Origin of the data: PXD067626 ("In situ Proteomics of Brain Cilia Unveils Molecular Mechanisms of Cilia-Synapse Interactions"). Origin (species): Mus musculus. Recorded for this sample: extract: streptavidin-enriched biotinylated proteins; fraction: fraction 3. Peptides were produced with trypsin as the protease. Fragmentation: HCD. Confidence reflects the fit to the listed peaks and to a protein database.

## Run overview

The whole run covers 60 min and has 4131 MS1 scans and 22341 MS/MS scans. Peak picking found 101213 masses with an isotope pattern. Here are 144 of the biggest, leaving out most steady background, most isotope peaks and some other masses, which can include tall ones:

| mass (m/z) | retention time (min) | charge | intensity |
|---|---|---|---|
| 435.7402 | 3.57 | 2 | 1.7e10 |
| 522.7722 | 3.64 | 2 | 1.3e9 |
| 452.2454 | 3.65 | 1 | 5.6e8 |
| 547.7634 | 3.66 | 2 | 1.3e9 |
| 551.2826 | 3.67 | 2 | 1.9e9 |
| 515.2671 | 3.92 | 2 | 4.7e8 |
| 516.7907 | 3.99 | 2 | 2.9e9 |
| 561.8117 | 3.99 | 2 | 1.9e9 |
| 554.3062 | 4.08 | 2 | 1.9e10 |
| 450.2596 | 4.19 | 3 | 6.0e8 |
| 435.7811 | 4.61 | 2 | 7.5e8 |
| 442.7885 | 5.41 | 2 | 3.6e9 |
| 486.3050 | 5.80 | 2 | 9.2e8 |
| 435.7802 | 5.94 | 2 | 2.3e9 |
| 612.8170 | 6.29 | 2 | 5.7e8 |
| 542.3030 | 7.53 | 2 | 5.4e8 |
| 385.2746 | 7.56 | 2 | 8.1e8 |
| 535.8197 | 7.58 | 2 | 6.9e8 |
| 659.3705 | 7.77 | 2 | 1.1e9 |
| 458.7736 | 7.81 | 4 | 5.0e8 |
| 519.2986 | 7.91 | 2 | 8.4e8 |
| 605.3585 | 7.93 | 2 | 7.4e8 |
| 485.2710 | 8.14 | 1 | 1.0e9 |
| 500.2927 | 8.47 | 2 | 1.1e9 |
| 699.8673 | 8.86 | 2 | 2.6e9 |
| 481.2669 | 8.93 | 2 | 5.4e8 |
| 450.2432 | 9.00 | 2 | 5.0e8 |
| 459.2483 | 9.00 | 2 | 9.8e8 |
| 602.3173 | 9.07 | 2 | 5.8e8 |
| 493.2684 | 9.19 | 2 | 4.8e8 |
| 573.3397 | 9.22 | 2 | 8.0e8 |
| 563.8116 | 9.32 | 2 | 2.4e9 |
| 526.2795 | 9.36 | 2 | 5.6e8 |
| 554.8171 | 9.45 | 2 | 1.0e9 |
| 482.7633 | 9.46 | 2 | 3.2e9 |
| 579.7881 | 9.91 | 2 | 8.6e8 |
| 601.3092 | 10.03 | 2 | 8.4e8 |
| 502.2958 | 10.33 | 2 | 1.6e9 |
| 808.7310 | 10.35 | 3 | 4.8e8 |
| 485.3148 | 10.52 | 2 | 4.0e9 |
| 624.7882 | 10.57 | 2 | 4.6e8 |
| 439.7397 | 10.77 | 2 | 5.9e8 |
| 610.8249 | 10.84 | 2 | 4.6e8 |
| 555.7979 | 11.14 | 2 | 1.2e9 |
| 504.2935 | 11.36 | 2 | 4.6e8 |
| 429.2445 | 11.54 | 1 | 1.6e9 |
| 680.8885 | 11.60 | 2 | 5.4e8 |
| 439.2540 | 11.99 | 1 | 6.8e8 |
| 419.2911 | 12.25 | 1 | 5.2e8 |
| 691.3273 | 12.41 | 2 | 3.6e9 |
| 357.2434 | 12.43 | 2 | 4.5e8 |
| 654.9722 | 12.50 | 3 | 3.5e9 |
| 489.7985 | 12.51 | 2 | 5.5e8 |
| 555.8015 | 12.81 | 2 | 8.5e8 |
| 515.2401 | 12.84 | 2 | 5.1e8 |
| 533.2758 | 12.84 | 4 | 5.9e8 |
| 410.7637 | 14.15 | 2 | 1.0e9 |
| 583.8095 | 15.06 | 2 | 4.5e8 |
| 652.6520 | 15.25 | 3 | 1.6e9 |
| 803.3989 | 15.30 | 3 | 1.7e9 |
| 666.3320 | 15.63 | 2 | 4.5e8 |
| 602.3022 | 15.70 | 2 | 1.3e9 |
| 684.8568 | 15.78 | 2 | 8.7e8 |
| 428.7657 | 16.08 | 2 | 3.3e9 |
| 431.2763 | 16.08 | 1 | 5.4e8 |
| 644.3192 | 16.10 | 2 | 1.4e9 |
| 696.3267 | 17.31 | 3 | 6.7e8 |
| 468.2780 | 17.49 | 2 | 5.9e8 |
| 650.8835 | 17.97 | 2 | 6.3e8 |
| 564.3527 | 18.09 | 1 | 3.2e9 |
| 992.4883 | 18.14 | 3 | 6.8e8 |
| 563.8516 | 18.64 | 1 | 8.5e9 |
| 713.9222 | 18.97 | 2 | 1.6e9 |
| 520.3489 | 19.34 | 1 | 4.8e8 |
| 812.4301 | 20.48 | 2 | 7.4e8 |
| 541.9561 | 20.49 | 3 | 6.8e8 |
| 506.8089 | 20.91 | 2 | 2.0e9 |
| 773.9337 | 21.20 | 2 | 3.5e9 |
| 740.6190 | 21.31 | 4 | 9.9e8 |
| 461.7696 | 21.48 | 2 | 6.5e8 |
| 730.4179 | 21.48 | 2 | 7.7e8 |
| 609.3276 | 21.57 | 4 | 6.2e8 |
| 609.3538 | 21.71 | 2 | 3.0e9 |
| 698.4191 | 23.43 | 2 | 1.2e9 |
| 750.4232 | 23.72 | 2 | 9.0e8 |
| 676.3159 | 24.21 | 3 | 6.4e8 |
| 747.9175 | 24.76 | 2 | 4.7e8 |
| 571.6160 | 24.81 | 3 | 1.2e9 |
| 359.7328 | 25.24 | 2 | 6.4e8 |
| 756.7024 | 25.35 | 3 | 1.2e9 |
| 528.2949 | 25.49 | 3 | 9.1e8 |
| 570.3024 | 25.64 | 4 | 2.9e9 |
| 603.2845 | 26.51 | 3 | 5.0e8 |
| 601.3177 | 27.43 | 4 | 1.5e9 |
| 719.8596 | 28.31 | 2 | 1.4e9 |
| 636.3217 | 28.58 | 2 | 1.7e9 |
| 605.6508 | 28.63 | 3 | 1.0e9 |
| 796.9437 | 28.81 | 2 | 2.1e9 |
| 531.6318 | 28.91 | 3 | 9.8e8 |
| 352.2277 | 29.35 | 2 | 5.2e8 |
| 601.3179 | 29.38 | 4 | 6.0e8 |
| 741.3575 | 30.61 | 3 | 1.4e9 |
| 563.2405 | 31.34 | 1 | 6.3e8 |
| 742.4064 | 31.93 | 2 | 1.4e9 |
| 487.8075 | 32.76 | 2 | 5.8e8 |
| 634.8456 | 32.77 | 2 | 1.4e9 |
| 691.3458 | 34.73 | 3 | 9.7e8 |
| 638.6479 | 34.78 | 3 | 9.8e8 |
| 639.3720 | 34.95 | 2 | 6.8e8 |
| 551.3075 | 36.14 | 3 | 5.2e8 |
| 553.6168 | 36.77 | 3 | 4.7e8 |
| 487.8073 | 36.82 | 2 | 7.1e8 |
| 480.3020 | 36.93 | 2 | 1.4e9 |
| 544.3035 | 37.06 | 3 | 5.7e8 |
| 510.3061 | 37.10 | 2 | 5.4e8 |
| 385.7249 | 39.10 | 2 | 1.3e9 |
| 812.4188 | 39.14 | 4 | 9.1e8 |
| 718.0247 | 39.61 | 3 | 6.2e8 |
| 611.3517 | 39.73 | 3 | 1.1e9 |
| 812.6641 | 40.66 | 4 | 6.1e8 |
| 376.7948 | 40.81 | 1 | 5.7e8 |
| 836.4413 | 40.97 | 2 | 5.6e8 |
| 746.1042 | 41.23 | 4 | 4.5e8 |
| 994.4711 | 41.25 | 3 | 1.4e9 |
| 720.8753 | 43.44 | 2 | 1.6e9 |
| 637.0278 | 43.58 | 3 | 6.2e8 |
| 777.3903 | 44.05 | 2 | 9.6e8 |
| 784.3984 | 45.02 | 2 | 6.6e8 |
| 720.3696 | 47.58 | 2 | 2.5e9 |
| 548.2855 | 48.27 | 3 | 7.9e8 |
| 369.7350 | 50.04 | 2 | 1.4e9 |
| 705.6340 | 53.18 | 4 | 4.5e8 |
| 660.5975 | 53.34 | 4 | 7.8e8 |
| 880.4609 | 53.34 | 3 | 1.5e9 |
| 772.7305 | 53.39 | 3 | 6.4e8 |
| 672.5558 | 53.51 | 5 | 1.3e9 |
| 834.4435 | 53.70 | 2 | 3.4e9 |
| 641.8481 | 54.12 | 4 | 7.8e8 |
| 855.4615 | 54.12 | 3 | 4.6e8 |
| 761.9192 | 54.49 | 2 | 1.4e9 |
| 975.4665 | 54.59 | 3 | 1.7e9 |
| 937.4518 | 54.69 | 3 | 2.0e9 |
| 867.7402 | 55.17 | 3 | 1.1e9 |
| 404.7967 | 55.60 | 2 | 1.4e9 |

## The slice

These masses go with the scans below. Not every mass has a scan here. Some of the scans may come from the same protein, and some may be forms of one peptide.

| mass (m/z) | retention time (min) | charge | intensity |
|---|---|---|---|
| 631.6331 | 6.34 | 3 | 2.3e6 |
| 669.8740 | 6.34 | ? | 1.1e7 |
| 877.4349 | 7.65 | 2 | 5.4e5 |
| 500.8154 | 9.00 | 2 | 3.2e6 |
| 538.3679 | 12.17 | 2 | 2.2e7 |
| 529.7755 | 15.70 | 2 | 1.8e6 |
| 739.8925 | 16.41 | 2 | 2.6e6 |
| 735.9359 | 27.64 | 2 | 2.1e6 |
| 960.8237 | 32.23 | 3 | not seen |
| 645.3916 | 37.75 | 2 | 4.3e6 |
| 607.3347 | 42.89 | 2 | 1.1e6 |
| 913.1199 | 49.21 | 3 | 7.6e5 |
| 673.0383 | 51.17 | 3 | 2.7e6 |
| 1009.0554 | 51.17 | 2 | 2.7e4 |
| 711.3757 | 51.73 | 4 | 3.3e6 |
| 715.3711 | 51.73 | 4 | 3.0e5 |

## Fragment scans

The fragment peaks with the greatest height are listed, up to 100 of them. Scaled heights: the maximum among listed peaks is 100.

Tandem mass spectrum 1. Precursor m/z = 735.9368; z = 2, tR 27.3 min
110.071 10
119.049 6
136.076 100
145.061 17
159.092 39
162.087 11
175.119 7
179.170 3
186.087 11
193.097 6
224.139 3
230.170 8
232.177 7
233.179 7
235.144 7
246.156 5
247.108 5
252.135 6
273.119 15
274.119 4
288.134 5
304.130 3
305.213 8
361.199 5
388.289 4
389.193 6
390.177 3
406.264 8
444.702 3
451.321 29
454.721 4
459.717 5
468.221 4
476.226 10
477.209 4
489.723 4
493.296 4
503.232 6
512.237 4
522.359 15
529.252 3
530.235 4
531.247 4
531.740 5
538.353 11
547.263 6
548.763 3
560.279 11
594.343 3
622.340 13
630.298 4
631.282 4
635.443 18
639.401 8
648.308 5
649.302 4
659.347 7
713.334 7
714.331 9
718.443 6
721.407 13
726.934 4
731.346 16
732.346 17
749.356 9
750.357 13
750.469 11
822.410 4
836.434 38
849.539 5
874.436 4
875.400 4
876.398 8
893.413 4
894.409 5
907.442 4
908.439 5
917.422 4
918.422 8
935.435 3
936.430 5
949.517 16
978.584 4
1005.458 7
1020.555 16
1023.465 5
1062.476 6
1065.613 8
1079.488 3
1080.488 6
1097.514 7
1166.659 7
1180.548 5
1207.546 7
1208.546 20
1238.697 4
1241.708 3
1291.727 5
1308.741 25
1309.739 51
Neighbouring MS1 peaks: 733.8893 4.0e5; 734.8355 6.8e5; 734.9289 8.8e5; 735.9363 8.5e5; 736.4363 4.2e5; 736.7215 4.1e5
Match: [TMTpro]-TSEVDLAK[TMTpro]
Confidence: 0.99
Protein: Programmed cell death 6-interacting protein (Pdcd6ip, Q9WU78)
Explained peaks: 451.321: y1+ | 522.359: y2+ | 635.443: y3+ | 750.469: y4+ | 849.539: y5+ | 978.584: y6+ | 1065.613: y7+ | 406.264: b1+ | 493.296: b2+ | 622.340: b3+ | 721.407: b4+ | 836.434: b5+ | 949.517: b6+ | 1020.555: b7+ | 594.343: a3+ | 726.934: precursor-H2O++ | 305.213: whole tag

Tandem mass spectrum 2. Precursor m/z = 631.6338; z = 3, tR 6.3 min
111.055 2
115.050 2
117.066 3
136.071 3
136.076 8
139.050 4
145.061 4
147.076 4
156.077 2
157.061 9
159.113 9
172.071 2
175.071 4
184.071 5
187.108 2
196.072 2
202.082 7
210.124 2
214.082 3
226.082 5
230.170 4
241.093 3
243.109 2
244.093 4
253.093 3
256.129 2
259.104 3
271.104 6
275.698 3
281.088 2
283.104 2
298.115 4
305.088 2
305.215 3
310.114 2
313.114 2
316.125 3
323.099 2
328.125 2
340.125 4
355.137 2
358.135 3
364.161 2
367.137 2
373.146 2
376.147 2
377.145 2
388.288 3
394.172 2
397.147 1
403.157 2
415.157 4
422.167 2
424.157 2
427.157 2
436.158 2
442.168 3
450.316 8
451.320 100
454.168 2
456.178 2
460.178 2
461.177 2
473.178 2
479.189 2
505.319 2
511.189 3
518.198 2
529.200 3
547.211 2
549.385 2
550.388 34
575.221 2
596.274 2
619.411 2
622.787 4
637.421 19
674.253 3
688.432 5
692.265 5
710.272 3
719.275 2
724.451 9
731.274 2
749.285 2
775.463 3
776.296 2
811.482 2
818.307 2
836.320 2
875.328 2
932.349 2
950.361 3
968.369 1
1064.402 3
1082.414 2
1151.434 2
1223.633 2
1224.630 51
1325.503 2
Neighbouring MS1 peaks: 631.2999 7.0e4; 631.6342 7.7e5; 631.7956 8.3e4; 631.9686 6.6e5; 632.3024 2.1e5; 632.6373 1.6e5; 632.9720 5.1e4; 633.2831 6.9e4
Match: GGSSSGGGYGSGGGGSSSVK[TMTpro]
Confidence: 0.99
Protein: Keratin, type II cytoskeletal 2 epidermal (KRT2, P35908, Homo sapiens) (or a close relative), a common contaminant
Explained peaks: 451.320: y1+ | 550.388: y2+ | 275.698: y2++ | 637.421: y3+ | 724.451: y4+ | 811.482: y5+ | 115.050: b2+ | 202.082: b3+ | 376.147: b5+ | 547.211: b8+ | 710.272: b9+ | 968.369: b13+ | 1082.414: b15+ | 619.411: y3-H2O+ | 184.071: b3-H2O+ | 271.104: b4-H2O+ | 358.135: b5-H2O+ | 415.157: b6-H2O+ | 529.200: b8-H2O+ | 692.265: b9-H2O+ | 749.285: b10-H2O+ | 836.320: b11-H2O+ | 950.361: b13-H2O+ | 1064.402: b15-H2O+ | 1151.434: b16-H2O+ | 1325.503: b18-H2O+ | 117.066: int GS-CO | 145.061: int GS | 147.076: int SS-CO | 157.061: int SS-H2O | 159.113: int SV-CO | 172.071: int GGG | 175.071: int SS | 187.108: int SV | 259.104: int SGGG | 136.076: Y immonium | 305.215: whole tag

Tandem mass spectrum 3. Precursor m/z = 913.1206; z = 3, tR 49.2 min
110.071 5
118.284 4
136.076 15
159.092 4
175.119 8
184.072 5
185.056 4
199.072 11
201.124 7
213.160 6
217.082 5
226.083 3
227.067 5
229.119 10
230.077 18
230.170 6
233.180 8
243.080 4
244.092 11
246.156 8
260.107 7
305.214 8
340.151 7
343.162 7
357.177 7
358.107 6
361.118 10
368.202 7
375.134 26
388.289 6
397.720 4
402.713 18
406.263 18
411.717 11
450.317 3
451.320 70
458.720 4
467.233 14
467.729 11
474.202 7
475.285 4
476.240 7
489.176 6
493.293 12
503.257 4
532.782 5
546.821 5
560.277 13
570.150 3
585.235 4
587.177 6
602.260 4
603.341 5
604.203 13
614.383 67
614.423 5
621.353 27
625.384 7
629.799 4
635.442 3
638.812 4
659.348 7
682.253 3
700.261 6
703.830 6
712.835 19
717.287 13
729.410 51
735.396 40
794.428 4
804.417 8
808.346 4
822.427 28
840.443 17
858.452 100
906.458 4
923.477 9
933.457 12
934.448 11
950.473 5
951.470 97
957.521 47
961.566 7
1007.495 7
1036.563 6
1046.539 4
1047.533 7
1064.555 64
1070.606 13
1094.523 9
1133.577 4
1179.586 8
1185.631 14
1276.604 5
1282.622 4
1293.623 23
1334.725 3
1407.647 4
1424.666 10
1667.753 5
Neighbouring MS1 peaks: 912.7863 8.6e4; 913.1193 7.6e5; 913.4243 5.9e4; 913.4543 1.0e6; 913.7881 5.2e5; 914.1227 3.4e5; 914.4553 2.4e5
Match: [TMTpro]-TSQNSELN[Deamidated]NMQDLVEDYK[TMTpro]
Confidence: 0.90
Close rivals: [TMTpro]-TSQNSELNN[Deamidated]MQDLVEDYK[TMTpro], 0.10
The site of the modification is ambiguous.
Protein: Keratin, type II cytoskeletal 2 epidermal (KRT2, P35908, Homo sapiens) (or a close relative), a common contaminant
Explained peaks under the best match: 451.320: y1+ | 614.383: y2+ | 729.410: y3+ | 858.452: y4+ | 957.521: y5+ | 1070.606: y6+ | 1185.631: y7+ | 406.263: b1+ | 493.293: b2+ | 621.353: b3+ | 735.396: b4+ | 822.427: b5+ | 951.470: b6+ | 1064.555: b7+ | 1179.586: b8+ | 1293.623: b9+ | 1424.666: b10+ | 1667.753: b12+ | 840.443: y4-H2O+ | 475.285: b2-H2O+ | 603.341: b3-H2O+ | 804.417: b5-H2O+ | 933.457: b6-H2O+ | 934.448: b6-NH3+ | 1046.539: b7-H2O+ | 1047.533: b7-NH3+ | 1276.604: b9-NH3+ | 1407.647: b10-NH3+ | 794.428: a5+ | 923.477: a6+ | 1036.563: a7+ | 199.072: int SE-H2O | 201.124: int LN[Deamidated]-CO | 213.160: int LV | 217.082: int SE | 229.119: int LN[Deamidated] | 230.077: int N[Deamidated]N | 244.092: int QD | 260.107: int MQ | 343.162: int LN[Deamidated]N | 357.177: int QDL | 361.118: int N[Deamidated]NM | 375.134: int MQD | 474.202: int LN[Deamidated]NM | 489.176: int N[Deamidated]NMQ | 136.076: Y immonium | 305.214: whole tag

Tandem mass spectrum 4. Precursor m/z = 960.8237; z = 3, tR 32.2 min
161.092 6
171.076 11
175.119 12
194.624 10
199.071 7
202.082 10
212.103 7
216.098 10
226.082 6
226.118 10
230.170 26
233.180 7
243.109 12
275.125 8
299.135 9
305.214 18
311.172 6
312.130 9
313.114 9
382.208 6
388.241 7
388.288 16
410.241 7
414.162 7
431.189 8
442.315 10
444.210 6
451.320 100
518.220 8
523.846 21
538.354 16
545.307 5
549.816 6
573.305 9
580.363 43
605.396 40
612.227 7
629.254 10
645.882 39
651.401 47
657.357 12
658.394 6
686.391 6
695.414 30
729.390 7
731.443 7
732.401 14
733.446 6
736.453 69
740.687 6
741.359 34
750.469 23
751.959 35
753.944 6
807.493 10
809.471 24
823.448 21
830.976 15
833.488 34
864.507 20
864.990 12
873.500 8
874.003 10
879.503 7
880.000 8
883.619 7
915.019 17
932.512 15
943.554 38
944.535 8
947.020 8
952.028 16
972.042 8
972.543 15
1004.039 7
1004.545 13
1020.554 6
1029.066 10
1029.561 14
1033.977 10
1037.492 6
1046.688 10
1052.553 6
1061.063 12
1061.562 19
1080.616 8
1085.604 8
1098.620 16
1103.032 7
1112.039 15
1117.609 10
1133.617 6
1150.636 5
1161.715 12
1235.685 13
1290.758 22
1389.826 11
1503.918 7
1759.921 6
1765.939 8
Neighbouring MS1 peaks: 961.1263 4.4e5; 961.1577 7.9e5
Match: TSQNSELNNM[Oxidation]QDLVEDYK[TMTpro]K[TMTpro]
Confidence: 0.99
Protein: Keratin, type II cytoskeletal 2 epidermal (KRT2, P35908, Homo sapiens) (or a close relative), a common contaminant
Explained peaks: 451.320: y1+ | 883.619: y2+ | 442.315: y2++ | 1046.688: y3+ | 523.846: y3++ | 1161.715: y4+ | 1290.758: y5+ | 645.882: y5++ | 1389.826: y6+ | 695.414: y6++ | 751.959: y7++ | 809.471: y8++ | 873.500: y9++ | 947.020: y10++ | 1004.039: y11++ | 1061.063: y12++ | 1117.609: y13++ | 431.189: b4+ | 518.220: b5+ | 864.990: y9-NH3++ | 915.019: y10-CH4SO++ | 972.042: y11-CH4SO++ | 1029.066: y12-CH4SO++ | 1052.553: y12-NH3++ | 1085.604: y13-CH4SO++ | 171.076: b2-H2O+ | 299.135: b3-H2O+ | 414.162: b4-NH3+ | 629.254: b6-H2O+ | 161.092: a2+ | 444.210: int NSEL | 305.214: whole tag | 874.003: y9++ isotope | 972.543: y11-CH4SO++ isotope | 1004.545: y11++ isotope | 1029.561: y12-CH4SO++ isotope | 1061.562: y12++ isotope

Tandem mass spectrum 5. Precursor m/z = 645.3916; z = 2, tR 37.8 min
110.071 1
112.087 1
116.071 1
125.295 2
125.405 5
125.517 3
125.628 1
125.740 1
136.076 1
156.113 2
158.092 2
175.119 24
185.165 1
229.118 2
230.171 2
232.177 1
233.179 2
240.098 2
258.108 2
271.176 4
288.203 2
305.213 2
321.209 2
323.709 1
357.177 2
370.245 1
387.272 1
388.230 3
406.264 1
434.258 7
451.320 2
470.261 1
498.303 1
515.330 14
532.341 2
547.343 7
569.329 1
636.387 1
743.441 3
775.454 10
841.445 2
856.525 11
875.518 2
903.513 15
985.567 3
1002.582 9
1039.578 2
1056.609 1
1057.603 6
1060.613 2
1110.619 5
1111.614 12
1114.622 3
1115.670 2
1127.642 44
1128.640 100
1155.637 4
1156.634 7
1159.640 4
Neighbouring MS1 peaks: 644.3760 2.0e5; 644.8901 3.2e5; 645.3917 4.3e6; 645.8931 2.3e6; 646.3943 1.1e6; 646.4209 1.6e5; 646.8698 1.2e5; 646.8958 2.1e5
Match: [TMTpro]-EIVEQVIR
Confidence: 0.99
Protein: Hydroxylysine kinase (Hykk, Q5U5V2)
Explained peaks: 175.119: y1+ | 288.203: y2+ | 387.272: y3+ | 515.330: y4+ | 743.441: y6+ | 856.525: y7+ | 434.258: b1+ | 547.343: b2+ | 775.454: b4+ | 903.513: b5+ | 1002.582: b6+ | 1115.670: b7+ | 158.092: y1-NH3+ | 271.176: y2-NH3+ | 370.245: y3-NH3+ | 498.303: y4-NH3+ | 985.567: b6-NH3+ | 406.264: a1+ | 875.518: a5+ | 636.387: precursor-H2O++ | 357.177: int VEQ | 470.261: int IVEQ | 112.087: R-NH3 immonium | 305.213: whole tag

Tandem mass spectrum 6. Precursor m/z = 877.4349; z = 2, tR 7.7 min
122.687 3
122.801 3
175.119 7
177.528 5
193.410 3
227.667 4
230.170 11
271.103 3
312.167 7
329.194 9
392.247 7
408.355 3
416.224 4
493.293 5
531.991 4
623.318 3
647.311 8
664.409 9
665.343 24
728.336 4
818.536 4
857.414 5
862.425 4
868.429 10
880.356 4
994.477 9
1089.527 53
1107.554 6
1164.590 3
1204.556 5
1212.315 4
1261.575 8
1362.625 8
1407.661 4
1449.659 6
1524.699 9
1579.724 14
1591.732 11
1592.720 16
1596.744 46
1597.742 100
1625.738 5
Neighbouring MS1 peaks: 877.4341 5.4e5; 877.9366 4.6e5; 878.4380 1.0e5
Match: [TMTpro]-STGDSQNLGSSSPGR
Confidence: 0.99
Protein: Growth arrest-specific protein 7 (Gas7, Q60780)
Explained peaks: 175.119: y1+ | 329.194: y3+ | 416.224: y4+ | 647.311: y7+ | 1089.527: y11+ | 1204.556: y12+ | 1261.575: y13+ | 1362.625: y14+ | 392.247: b1+ | 493.293: b2+ | 665.343: b4+ | 994.477: b7+ | 1107.554: b8+ | 1164.590: b9+ | 312.167: y3-NH3+ | 857.414: y9-NH3+ | 862.425: b6-H2O+ | 1407.661: b12-H2O+ | 868.429: precursor-H2O++

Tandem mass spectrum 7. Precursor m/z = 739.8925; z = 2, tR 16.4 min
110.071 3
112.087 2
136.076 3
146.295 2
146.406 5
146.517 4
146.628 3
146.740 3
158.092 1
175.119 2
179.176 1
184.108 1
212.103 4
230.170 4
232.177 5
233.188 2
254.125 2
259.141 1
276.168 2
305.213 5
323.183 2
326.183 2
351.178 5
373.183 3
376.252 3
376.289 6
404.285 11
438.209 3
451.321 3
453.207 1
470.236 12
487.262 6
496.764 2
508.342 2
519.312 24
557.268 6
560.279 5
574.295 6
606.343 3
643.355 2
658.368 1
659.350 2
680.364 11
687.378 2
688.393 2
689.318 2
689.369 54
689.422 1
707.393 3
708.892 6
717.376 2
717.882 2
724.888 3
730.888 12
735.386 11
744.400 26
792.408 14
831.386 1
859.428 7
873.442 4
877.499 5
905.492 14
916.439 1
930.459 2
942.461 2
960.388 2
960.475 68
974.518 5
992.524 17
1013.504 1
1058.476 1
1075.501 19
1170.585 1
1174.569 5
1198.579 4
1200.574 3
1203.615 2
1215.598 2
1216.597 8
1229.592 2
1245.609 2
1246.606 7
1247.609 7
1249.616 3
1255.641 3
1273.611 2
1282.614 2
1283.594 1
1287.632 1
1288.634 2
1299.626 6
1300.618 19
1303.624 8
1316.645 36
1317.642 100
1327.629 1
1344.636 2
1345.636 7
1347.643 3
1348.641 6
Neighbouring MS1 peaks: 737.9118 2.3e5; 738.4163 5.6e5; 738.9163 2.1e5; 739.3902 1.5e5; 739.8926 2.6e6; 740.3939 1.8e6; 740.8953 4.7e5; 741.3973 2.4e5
Match: [TMTpro]-VDSEGISPNRT
Confidence: 0.99
Protein: Peroxisomal multifunctional enzyme type 2 (Hsd17b4, P51660)
Explained peaks: 276.168: y2+ | 487.262: y4+ | 574.295: y5+ | 687.378: y6+ | 744.400: y7+ | 873.442: y8+ | 960.475: y9+ | 1075.501: y10+ | 404.285: b1+ | 519.312: b2+ | 606.343: b3+ | 735.386: b4+ | 792.408: b5+ | 905.492: b6+ | 992.524: b7+ | 1203.615: b9+ | 680.364: b10++ | 259.141: y2-NH3+ | 373.183: y3-NH3+ | 470.236: y4-NH3+ | 557.268: y5-NH3+ | 942.461: y9-H2O+ | 1058.476: y10-NH3+ | 717.376: b4-H2O+ | 974.518: b7-H2O+ | 376.289: a1+ | 707.393: a4+ | 877.499: a6+ | 730.888: precursor-H2O++ | 184.108: int PN-CO | 212.103: int PN | 112.087: R-NH3 immonium | 305.213: whole tag

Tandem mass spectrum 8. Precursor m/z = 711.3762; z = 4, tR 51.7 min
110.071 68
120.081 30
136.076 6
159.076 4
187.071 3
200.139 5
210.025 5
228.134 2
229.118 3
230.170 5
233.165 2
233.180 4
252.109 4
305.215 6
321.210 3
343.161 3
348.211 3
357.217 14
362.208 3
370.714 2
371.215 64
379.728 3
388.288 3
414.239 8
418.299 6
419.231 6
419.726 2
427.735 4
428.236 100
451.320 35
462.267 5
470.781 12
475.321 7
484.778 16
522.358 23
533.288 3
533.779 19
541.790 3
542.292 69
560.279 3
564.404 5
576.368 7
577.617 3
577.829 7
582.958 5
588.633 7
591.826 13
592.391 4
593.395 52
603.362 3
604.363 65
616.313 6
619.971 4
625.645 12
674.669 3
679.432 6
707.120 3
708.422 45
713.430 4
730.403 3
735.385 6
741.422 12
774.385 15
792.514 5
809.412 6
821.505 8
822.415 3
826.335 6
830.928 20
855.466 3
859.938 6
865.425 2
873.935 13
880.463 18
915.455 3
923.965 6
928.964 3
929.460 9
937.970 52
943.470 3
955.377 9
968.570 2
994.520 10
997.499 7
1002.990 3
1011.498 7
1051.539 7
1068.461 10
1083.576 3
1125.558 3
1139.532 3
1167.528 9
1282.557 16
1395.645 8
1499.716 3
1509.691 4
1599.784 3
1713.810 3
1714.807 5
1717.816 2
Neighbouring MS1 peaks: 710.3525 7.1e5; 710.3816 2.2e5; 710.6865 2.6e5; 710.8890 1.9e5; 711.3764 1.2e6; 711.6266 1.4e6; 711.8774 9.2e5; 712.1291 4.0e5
Match: [TMTpro]-LGEHNINVLEGNEQFVNSAK[TMTpro] plus a sodium ion in place of a proton (+21.982 Da), site not determined
Confidence: 0.40
Close rivals: anything else, 0.60
Protein: Trypsin-4 (Try4, Q9R0T7) (or a close relative), if the peptide is right
Explained peaks: 451.320: y1+ | 522.358: y2+ | 994.520: y15++ | 1051.539: y16++ | 418.299: b1+ | 475.321: b2+ | 604.363: b3+ | 741.422: b4+ | 371.215: b4++ | 855.466: b5+ | 428.236: b5++ | 484.778: b6++ | 822.415: y12-H2O++ | 362.208: b4-H2O++ | 419.231: b5-H2O++ | 419.726: b5-NH3++ | 533.288: b7-NH3++ | 928.964: b14-NH3++ | 576.368: a3+ | 713.430: a4+ | 707.120: precursor-NH3++++ | 159.076: int SA | 187.071: int GE | 200.139: int NI-CO | 228.134: int NI | 252.109: int HN | 110.071: H immonium | 120.081: F immonium | 305.215: whole tag

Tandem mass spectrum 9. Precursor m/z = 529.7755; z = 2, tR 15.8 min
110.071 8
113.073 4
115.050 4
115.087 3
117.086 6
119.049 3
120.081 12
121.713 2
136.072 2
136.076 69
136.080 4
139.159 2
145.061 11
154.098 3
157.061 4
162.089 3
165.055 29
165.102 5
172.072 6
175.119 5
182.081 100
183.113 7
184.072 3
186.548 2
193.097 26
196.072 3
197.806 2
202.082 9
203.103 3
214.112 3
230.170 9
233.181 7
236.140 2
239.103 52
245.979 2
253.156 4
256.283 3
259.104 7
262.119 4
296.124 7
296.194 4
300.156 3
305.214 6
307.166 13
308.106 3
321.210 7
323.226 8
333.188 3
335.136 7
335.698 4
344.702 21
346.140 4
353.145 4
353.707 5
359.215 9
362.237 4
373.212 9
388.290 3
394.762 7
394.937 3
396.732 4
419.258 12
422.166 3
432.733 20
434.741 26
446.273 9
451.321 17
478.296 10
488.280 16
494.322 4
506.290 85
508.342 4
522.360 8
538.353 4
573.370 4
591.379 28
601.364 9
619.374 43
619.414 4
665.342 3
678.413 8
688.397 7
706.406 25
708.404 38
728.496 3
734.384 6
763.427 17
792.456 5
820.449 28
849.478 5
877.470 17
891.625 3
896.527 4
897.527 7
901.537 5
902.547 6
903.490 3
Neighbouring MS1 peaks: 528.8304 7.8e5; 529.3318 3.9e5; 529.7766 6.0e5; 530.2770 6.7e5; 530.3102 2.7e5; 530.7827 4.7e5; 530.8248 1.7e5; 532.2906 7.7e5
Match: [TMTpro]-GGSISGGGY
Confidence: 0.99
Protein: Keratin, type II cytoskeletal 2 epidermal (KRT2, P35908, Homo sapiens) (or a close relative), a common contaminant
Explained peaks: 182.081: y1+ | 239.103: y2+ | 296.124: y3+ | 353.145: y4+ | 362.237: b1+ | 419.258: b2+ | 506.290: b3+ | 619.374: b4+ | 706.406: b5+ | 763.427: b6+ | 820.449: b7+ | 877.470: b8+ | 335.136: y4-H2O+ | 422.166: y5-H2O+ | 488.280: b3-H2O+ | 601.364: b4-H2O+ | 688.397: b5-H2O+ | 478.296: a3+ | 591.379: a4+ | 678.413: a5+ | 792.456: a7+ | 849.478: a8+ | 115.050: int GG | 145.061: int GS | 172.072: int GGG | 184.072: int SGG-H2O | 202.082: int SGG | 259.104: int SGGG | 136.076: Y immonium | 305.214: whole tag

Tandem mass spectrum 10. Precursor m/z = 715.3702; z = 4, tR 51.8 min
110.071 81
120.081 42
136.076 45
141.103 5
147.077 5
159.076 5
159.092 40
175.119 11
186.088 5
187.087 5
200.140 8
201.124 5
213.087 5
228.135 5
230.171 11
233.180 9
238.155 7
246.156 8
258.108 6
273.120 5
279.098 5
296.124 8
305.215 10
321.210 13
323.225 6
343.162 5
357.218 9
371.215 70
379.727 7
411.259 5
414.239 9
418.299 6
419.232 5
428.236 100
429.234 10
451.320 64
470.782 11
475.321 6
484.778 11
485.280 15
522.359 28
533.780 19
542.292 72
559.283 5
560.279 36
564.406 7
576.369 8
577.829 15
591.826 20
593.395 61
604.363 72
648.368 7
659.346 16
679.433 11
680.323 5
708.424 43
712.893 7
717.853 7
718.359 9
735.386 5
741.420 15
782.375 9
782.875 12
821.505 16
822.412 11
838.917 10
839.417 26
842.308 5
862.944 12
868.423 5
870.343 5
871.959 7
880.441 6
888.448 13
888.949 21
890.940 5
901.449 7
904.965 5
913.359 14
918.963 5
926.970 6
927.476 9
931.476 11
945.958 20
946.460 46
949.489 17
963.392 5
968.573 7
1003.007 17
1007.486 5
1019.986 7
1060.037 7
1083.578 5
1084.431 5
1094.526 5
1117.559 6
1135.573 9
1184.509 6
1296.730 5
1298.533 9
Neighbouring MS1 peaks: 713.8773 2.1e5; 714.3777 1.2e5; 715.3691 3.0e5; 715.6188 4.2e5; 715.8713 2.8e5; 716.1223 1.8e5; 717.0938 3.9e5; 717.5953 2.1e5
Match: [TMTpro]-LGEHNINVLEGNEQFVNSAK[TMTpro], carrying a calcium ion in place of two protons (+37.947 Da) at an undetermined site
Confidence: 0.90
Protein: Trypsin-4 (Try4, Q9R0T7) (or a close relative)
Explained peaks: 451.320: y1+ | 522.359: y2+ | 782.875: y11++ | 839.417: y12++ | 888.949: y13++ | 945.958: y14++ | 418.299: b1+ | 475.321: b2+ | 604.363: b3+ | 741.420: b4+ | 371.215: b4++ | 428.236: b5++ | 484.778: b6++ | 419.232: b5-H2O++ | 576.369: a3+ | 273.120: int NSA | 110.071: H immonium | 120.081: F immonium | 305.215: whole tag | 946.460: y14++ isotope

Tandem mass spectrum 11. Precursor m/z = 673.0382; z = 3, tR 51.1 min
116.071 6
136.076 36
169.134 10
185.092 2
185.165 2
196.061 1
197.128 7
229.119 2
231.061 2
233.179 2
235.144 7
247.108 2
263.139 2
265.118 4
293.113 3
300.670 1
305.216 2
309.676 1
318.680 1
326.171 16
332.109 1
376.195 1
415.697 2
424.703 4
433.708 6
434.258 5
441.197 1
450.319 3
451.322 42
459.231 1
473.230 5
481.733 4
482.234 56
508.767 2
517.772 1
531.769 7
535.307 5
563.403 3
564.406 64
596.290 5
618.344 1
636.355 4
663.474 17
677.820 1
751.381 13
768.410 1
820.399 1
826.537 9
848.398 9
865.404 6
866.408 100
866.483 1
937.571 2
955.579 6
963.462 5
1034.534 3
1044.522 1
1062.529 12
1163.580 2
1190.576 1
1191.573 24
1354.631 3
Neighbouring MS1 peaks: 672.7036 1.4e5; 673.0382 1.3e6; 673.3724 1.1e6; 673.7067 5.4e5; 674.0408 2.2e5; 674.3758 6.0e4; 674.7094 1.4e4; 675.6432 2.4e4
Match: [TMTpro]-ETTDDPVEYVLK[TMTpro]
Confidence: 0.99
Protein: Hydroxylysine kinase (Hykk, Q5U5V2)
Explained peaks: 451.322: y1+ | 564.406: y2+ | 663.474: y3+ | 826.537: y4+ | 955.579: y5+ | 434.258: b1+ | 535.307: b2+ | 636.355: b3+ | 751.381: b4+ | 866.408: b5+ | 963.462: b6+ | 1062.529: b7+ | 1191.573: b8+ | 1354.631: b9+ | 937.571: y5-H2O+ | 618.344: b3-H2O+ | 848.398: b5-H2O+ | 1044.522: b7-H2O+ | 1034.534: a7+ | 1163.580: a8+ | 169.134: int PV-CO | 197.128: int PV | 229.119: int VE | 231.061: int DD | 235.144: int YV-CO | 263.139: int YV | 265.118: int EY-CO | 293.113: int EY | 326.171: int PVE | 332.109: int TDD | 441.197: int DPVE | 136.076: Y immonium | 305.216: whole tag

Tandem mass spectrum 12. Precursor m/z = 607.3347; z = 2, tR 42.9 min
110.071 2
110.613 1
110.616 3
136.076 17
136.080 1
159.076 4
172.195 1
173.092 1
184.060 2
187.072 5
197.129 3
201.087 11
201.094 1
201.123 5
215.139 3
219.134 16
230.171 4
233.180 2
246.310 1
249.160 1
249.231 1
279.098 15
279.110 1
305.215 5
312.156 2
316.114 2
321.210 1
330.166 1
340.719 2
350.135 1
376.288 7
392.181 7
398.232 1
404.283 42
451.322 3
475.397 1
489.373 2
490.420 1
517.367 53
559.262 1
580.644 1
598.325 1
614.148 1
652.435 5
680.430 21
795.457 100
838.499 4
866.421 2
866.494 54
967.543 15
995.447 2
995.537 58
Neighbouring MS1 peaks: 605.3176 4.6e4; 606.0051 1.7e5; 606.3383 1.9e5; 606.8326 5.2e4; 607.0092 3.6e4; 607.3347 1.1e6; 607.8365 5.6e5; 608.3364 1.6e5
Match: [TMTpro]-VLYDAEIS
Confidence: 0.95
Close rivals: [TMTpro]-VLYDAELS, 0.05
Leucine and isoleucine cannot be told apart here.
Protein: Keratin, type II cytoskeletal 2 epidermal (KRT2, P35908, Homo sapiens) (or a close relative), a common contaminant
Explained peaks under the best match: 219.134: y2+ | 404.283: b1+ | 517.367: b2+ | 680.430: b3+ | 795.457: b4+ | 866.494: b5+ | 995.537: b6+ | 201.123: y2-H2O+ | 330.166: y3-H2O+ | 376.288: a1+ | 489.373: a2+ | 652.435: a3+ | 838.499: a5+ | 967.543: a6+ | 598.325: precursor-H2O++ | 159.076: int DA-CO | 173.092: int AE-CO | 187.072: int DA | 201.087: int AE | 279.098: int YD | 316.114: int DAE | 350.135: int YDA | 392.181: int LYD | 136.076: Y immonium | 305.215: whole tag

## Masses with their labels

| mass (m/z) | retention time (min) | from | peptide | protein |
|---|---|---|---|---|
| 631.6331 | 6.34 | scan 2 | GGSSSGGGYGSGGGGSSSVK[TMTpro] | KRT2 of Homo sapiens (or a close relative), a contaminant |
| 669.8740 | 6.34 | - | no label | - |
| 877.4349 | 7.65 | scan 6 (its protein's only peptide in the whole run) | [TMTpro]-STGDSQNLGSSSPGR | Gas7 (rests on one peptide) |
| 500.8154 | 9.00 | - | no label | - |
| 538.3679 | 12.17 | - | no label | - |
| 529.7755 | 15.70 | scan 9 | [TMTpro]-GGSISGGGY | KRT2 of Homo sapiens (or a close relative), a contaminant |
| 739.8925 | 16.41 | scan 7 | [TMTpro]-VDSEGISPNRT | Hsd17b4 |
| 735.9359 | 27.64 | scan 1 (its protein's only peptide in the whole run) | [TMTpro]-TSEVDLAK[TMTpro] | Pdcd6ip (rests on one peptide) |
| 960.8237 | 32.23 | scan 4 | TSQNSELNNM[Oxidation]QDLVEDYK[TMTpro]K[TMTpro] | KRT2 of Homo sapiens (or a close relative), a contaminant |
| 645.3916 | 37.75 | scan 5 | [TMTpro]-EIVEQVIR | Hykk |
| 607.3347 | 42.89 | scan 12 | [TMTpro]-VLYDAEIS | KRT2 of Homo sapiens (or a close relative), a contaminant |
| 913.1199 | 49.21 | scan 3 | [TMTpro]-TSQNSELN[Deamidated]NMQDLVEDYK[TMTpro] (site uncertain) | KRT2 of Homo sapiens (or a close relative), a contaminant |
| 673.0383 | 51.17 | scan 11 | [TMTpro]-ETTDDPVEYVLK[TMTpro] | Hykk |
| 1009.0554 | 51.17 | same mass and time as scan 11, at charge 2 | [TMTpro]-ETTDDPVEYVLK[TMTpro] | Hykk |
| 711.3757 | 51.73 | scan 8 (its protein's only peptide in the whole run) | [TMTpro]-LGEHNINVLEGNEQFVNSAK[TMTpro] plus a sodium ion in place of a proton (+21.982 Da), site not determined (only a guess) | Try4 (or a close relative), if the peptide is right (rests on one peptide) |
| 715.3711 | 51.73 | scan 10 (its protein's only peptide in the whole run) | [TMTpro]-LGEHNINVLEGNEQFVNSAK[TMTpro] with a calcium ion in place of two protons (+37.947 Da); the site is not settled | Try4 (or a close relative) (rests on one peptide) |

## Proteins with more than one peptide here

- Scans 2, 3, 4, 9 and 12: 5 peptides of Keratin, type II cytoskeletal 2 epidermal (KRT2, P35908, Homo sapiens), a common contaminant. These scans cover residues 248-266, 315-322, 555-563 and 604-623 of its 639 residues.
- Scans 5 and 11: 2 peptides of Hydroxylysine kinase (Hykk, Q5U5V2). These scans cover residues 57-68 and 201-208 of its 376 residues.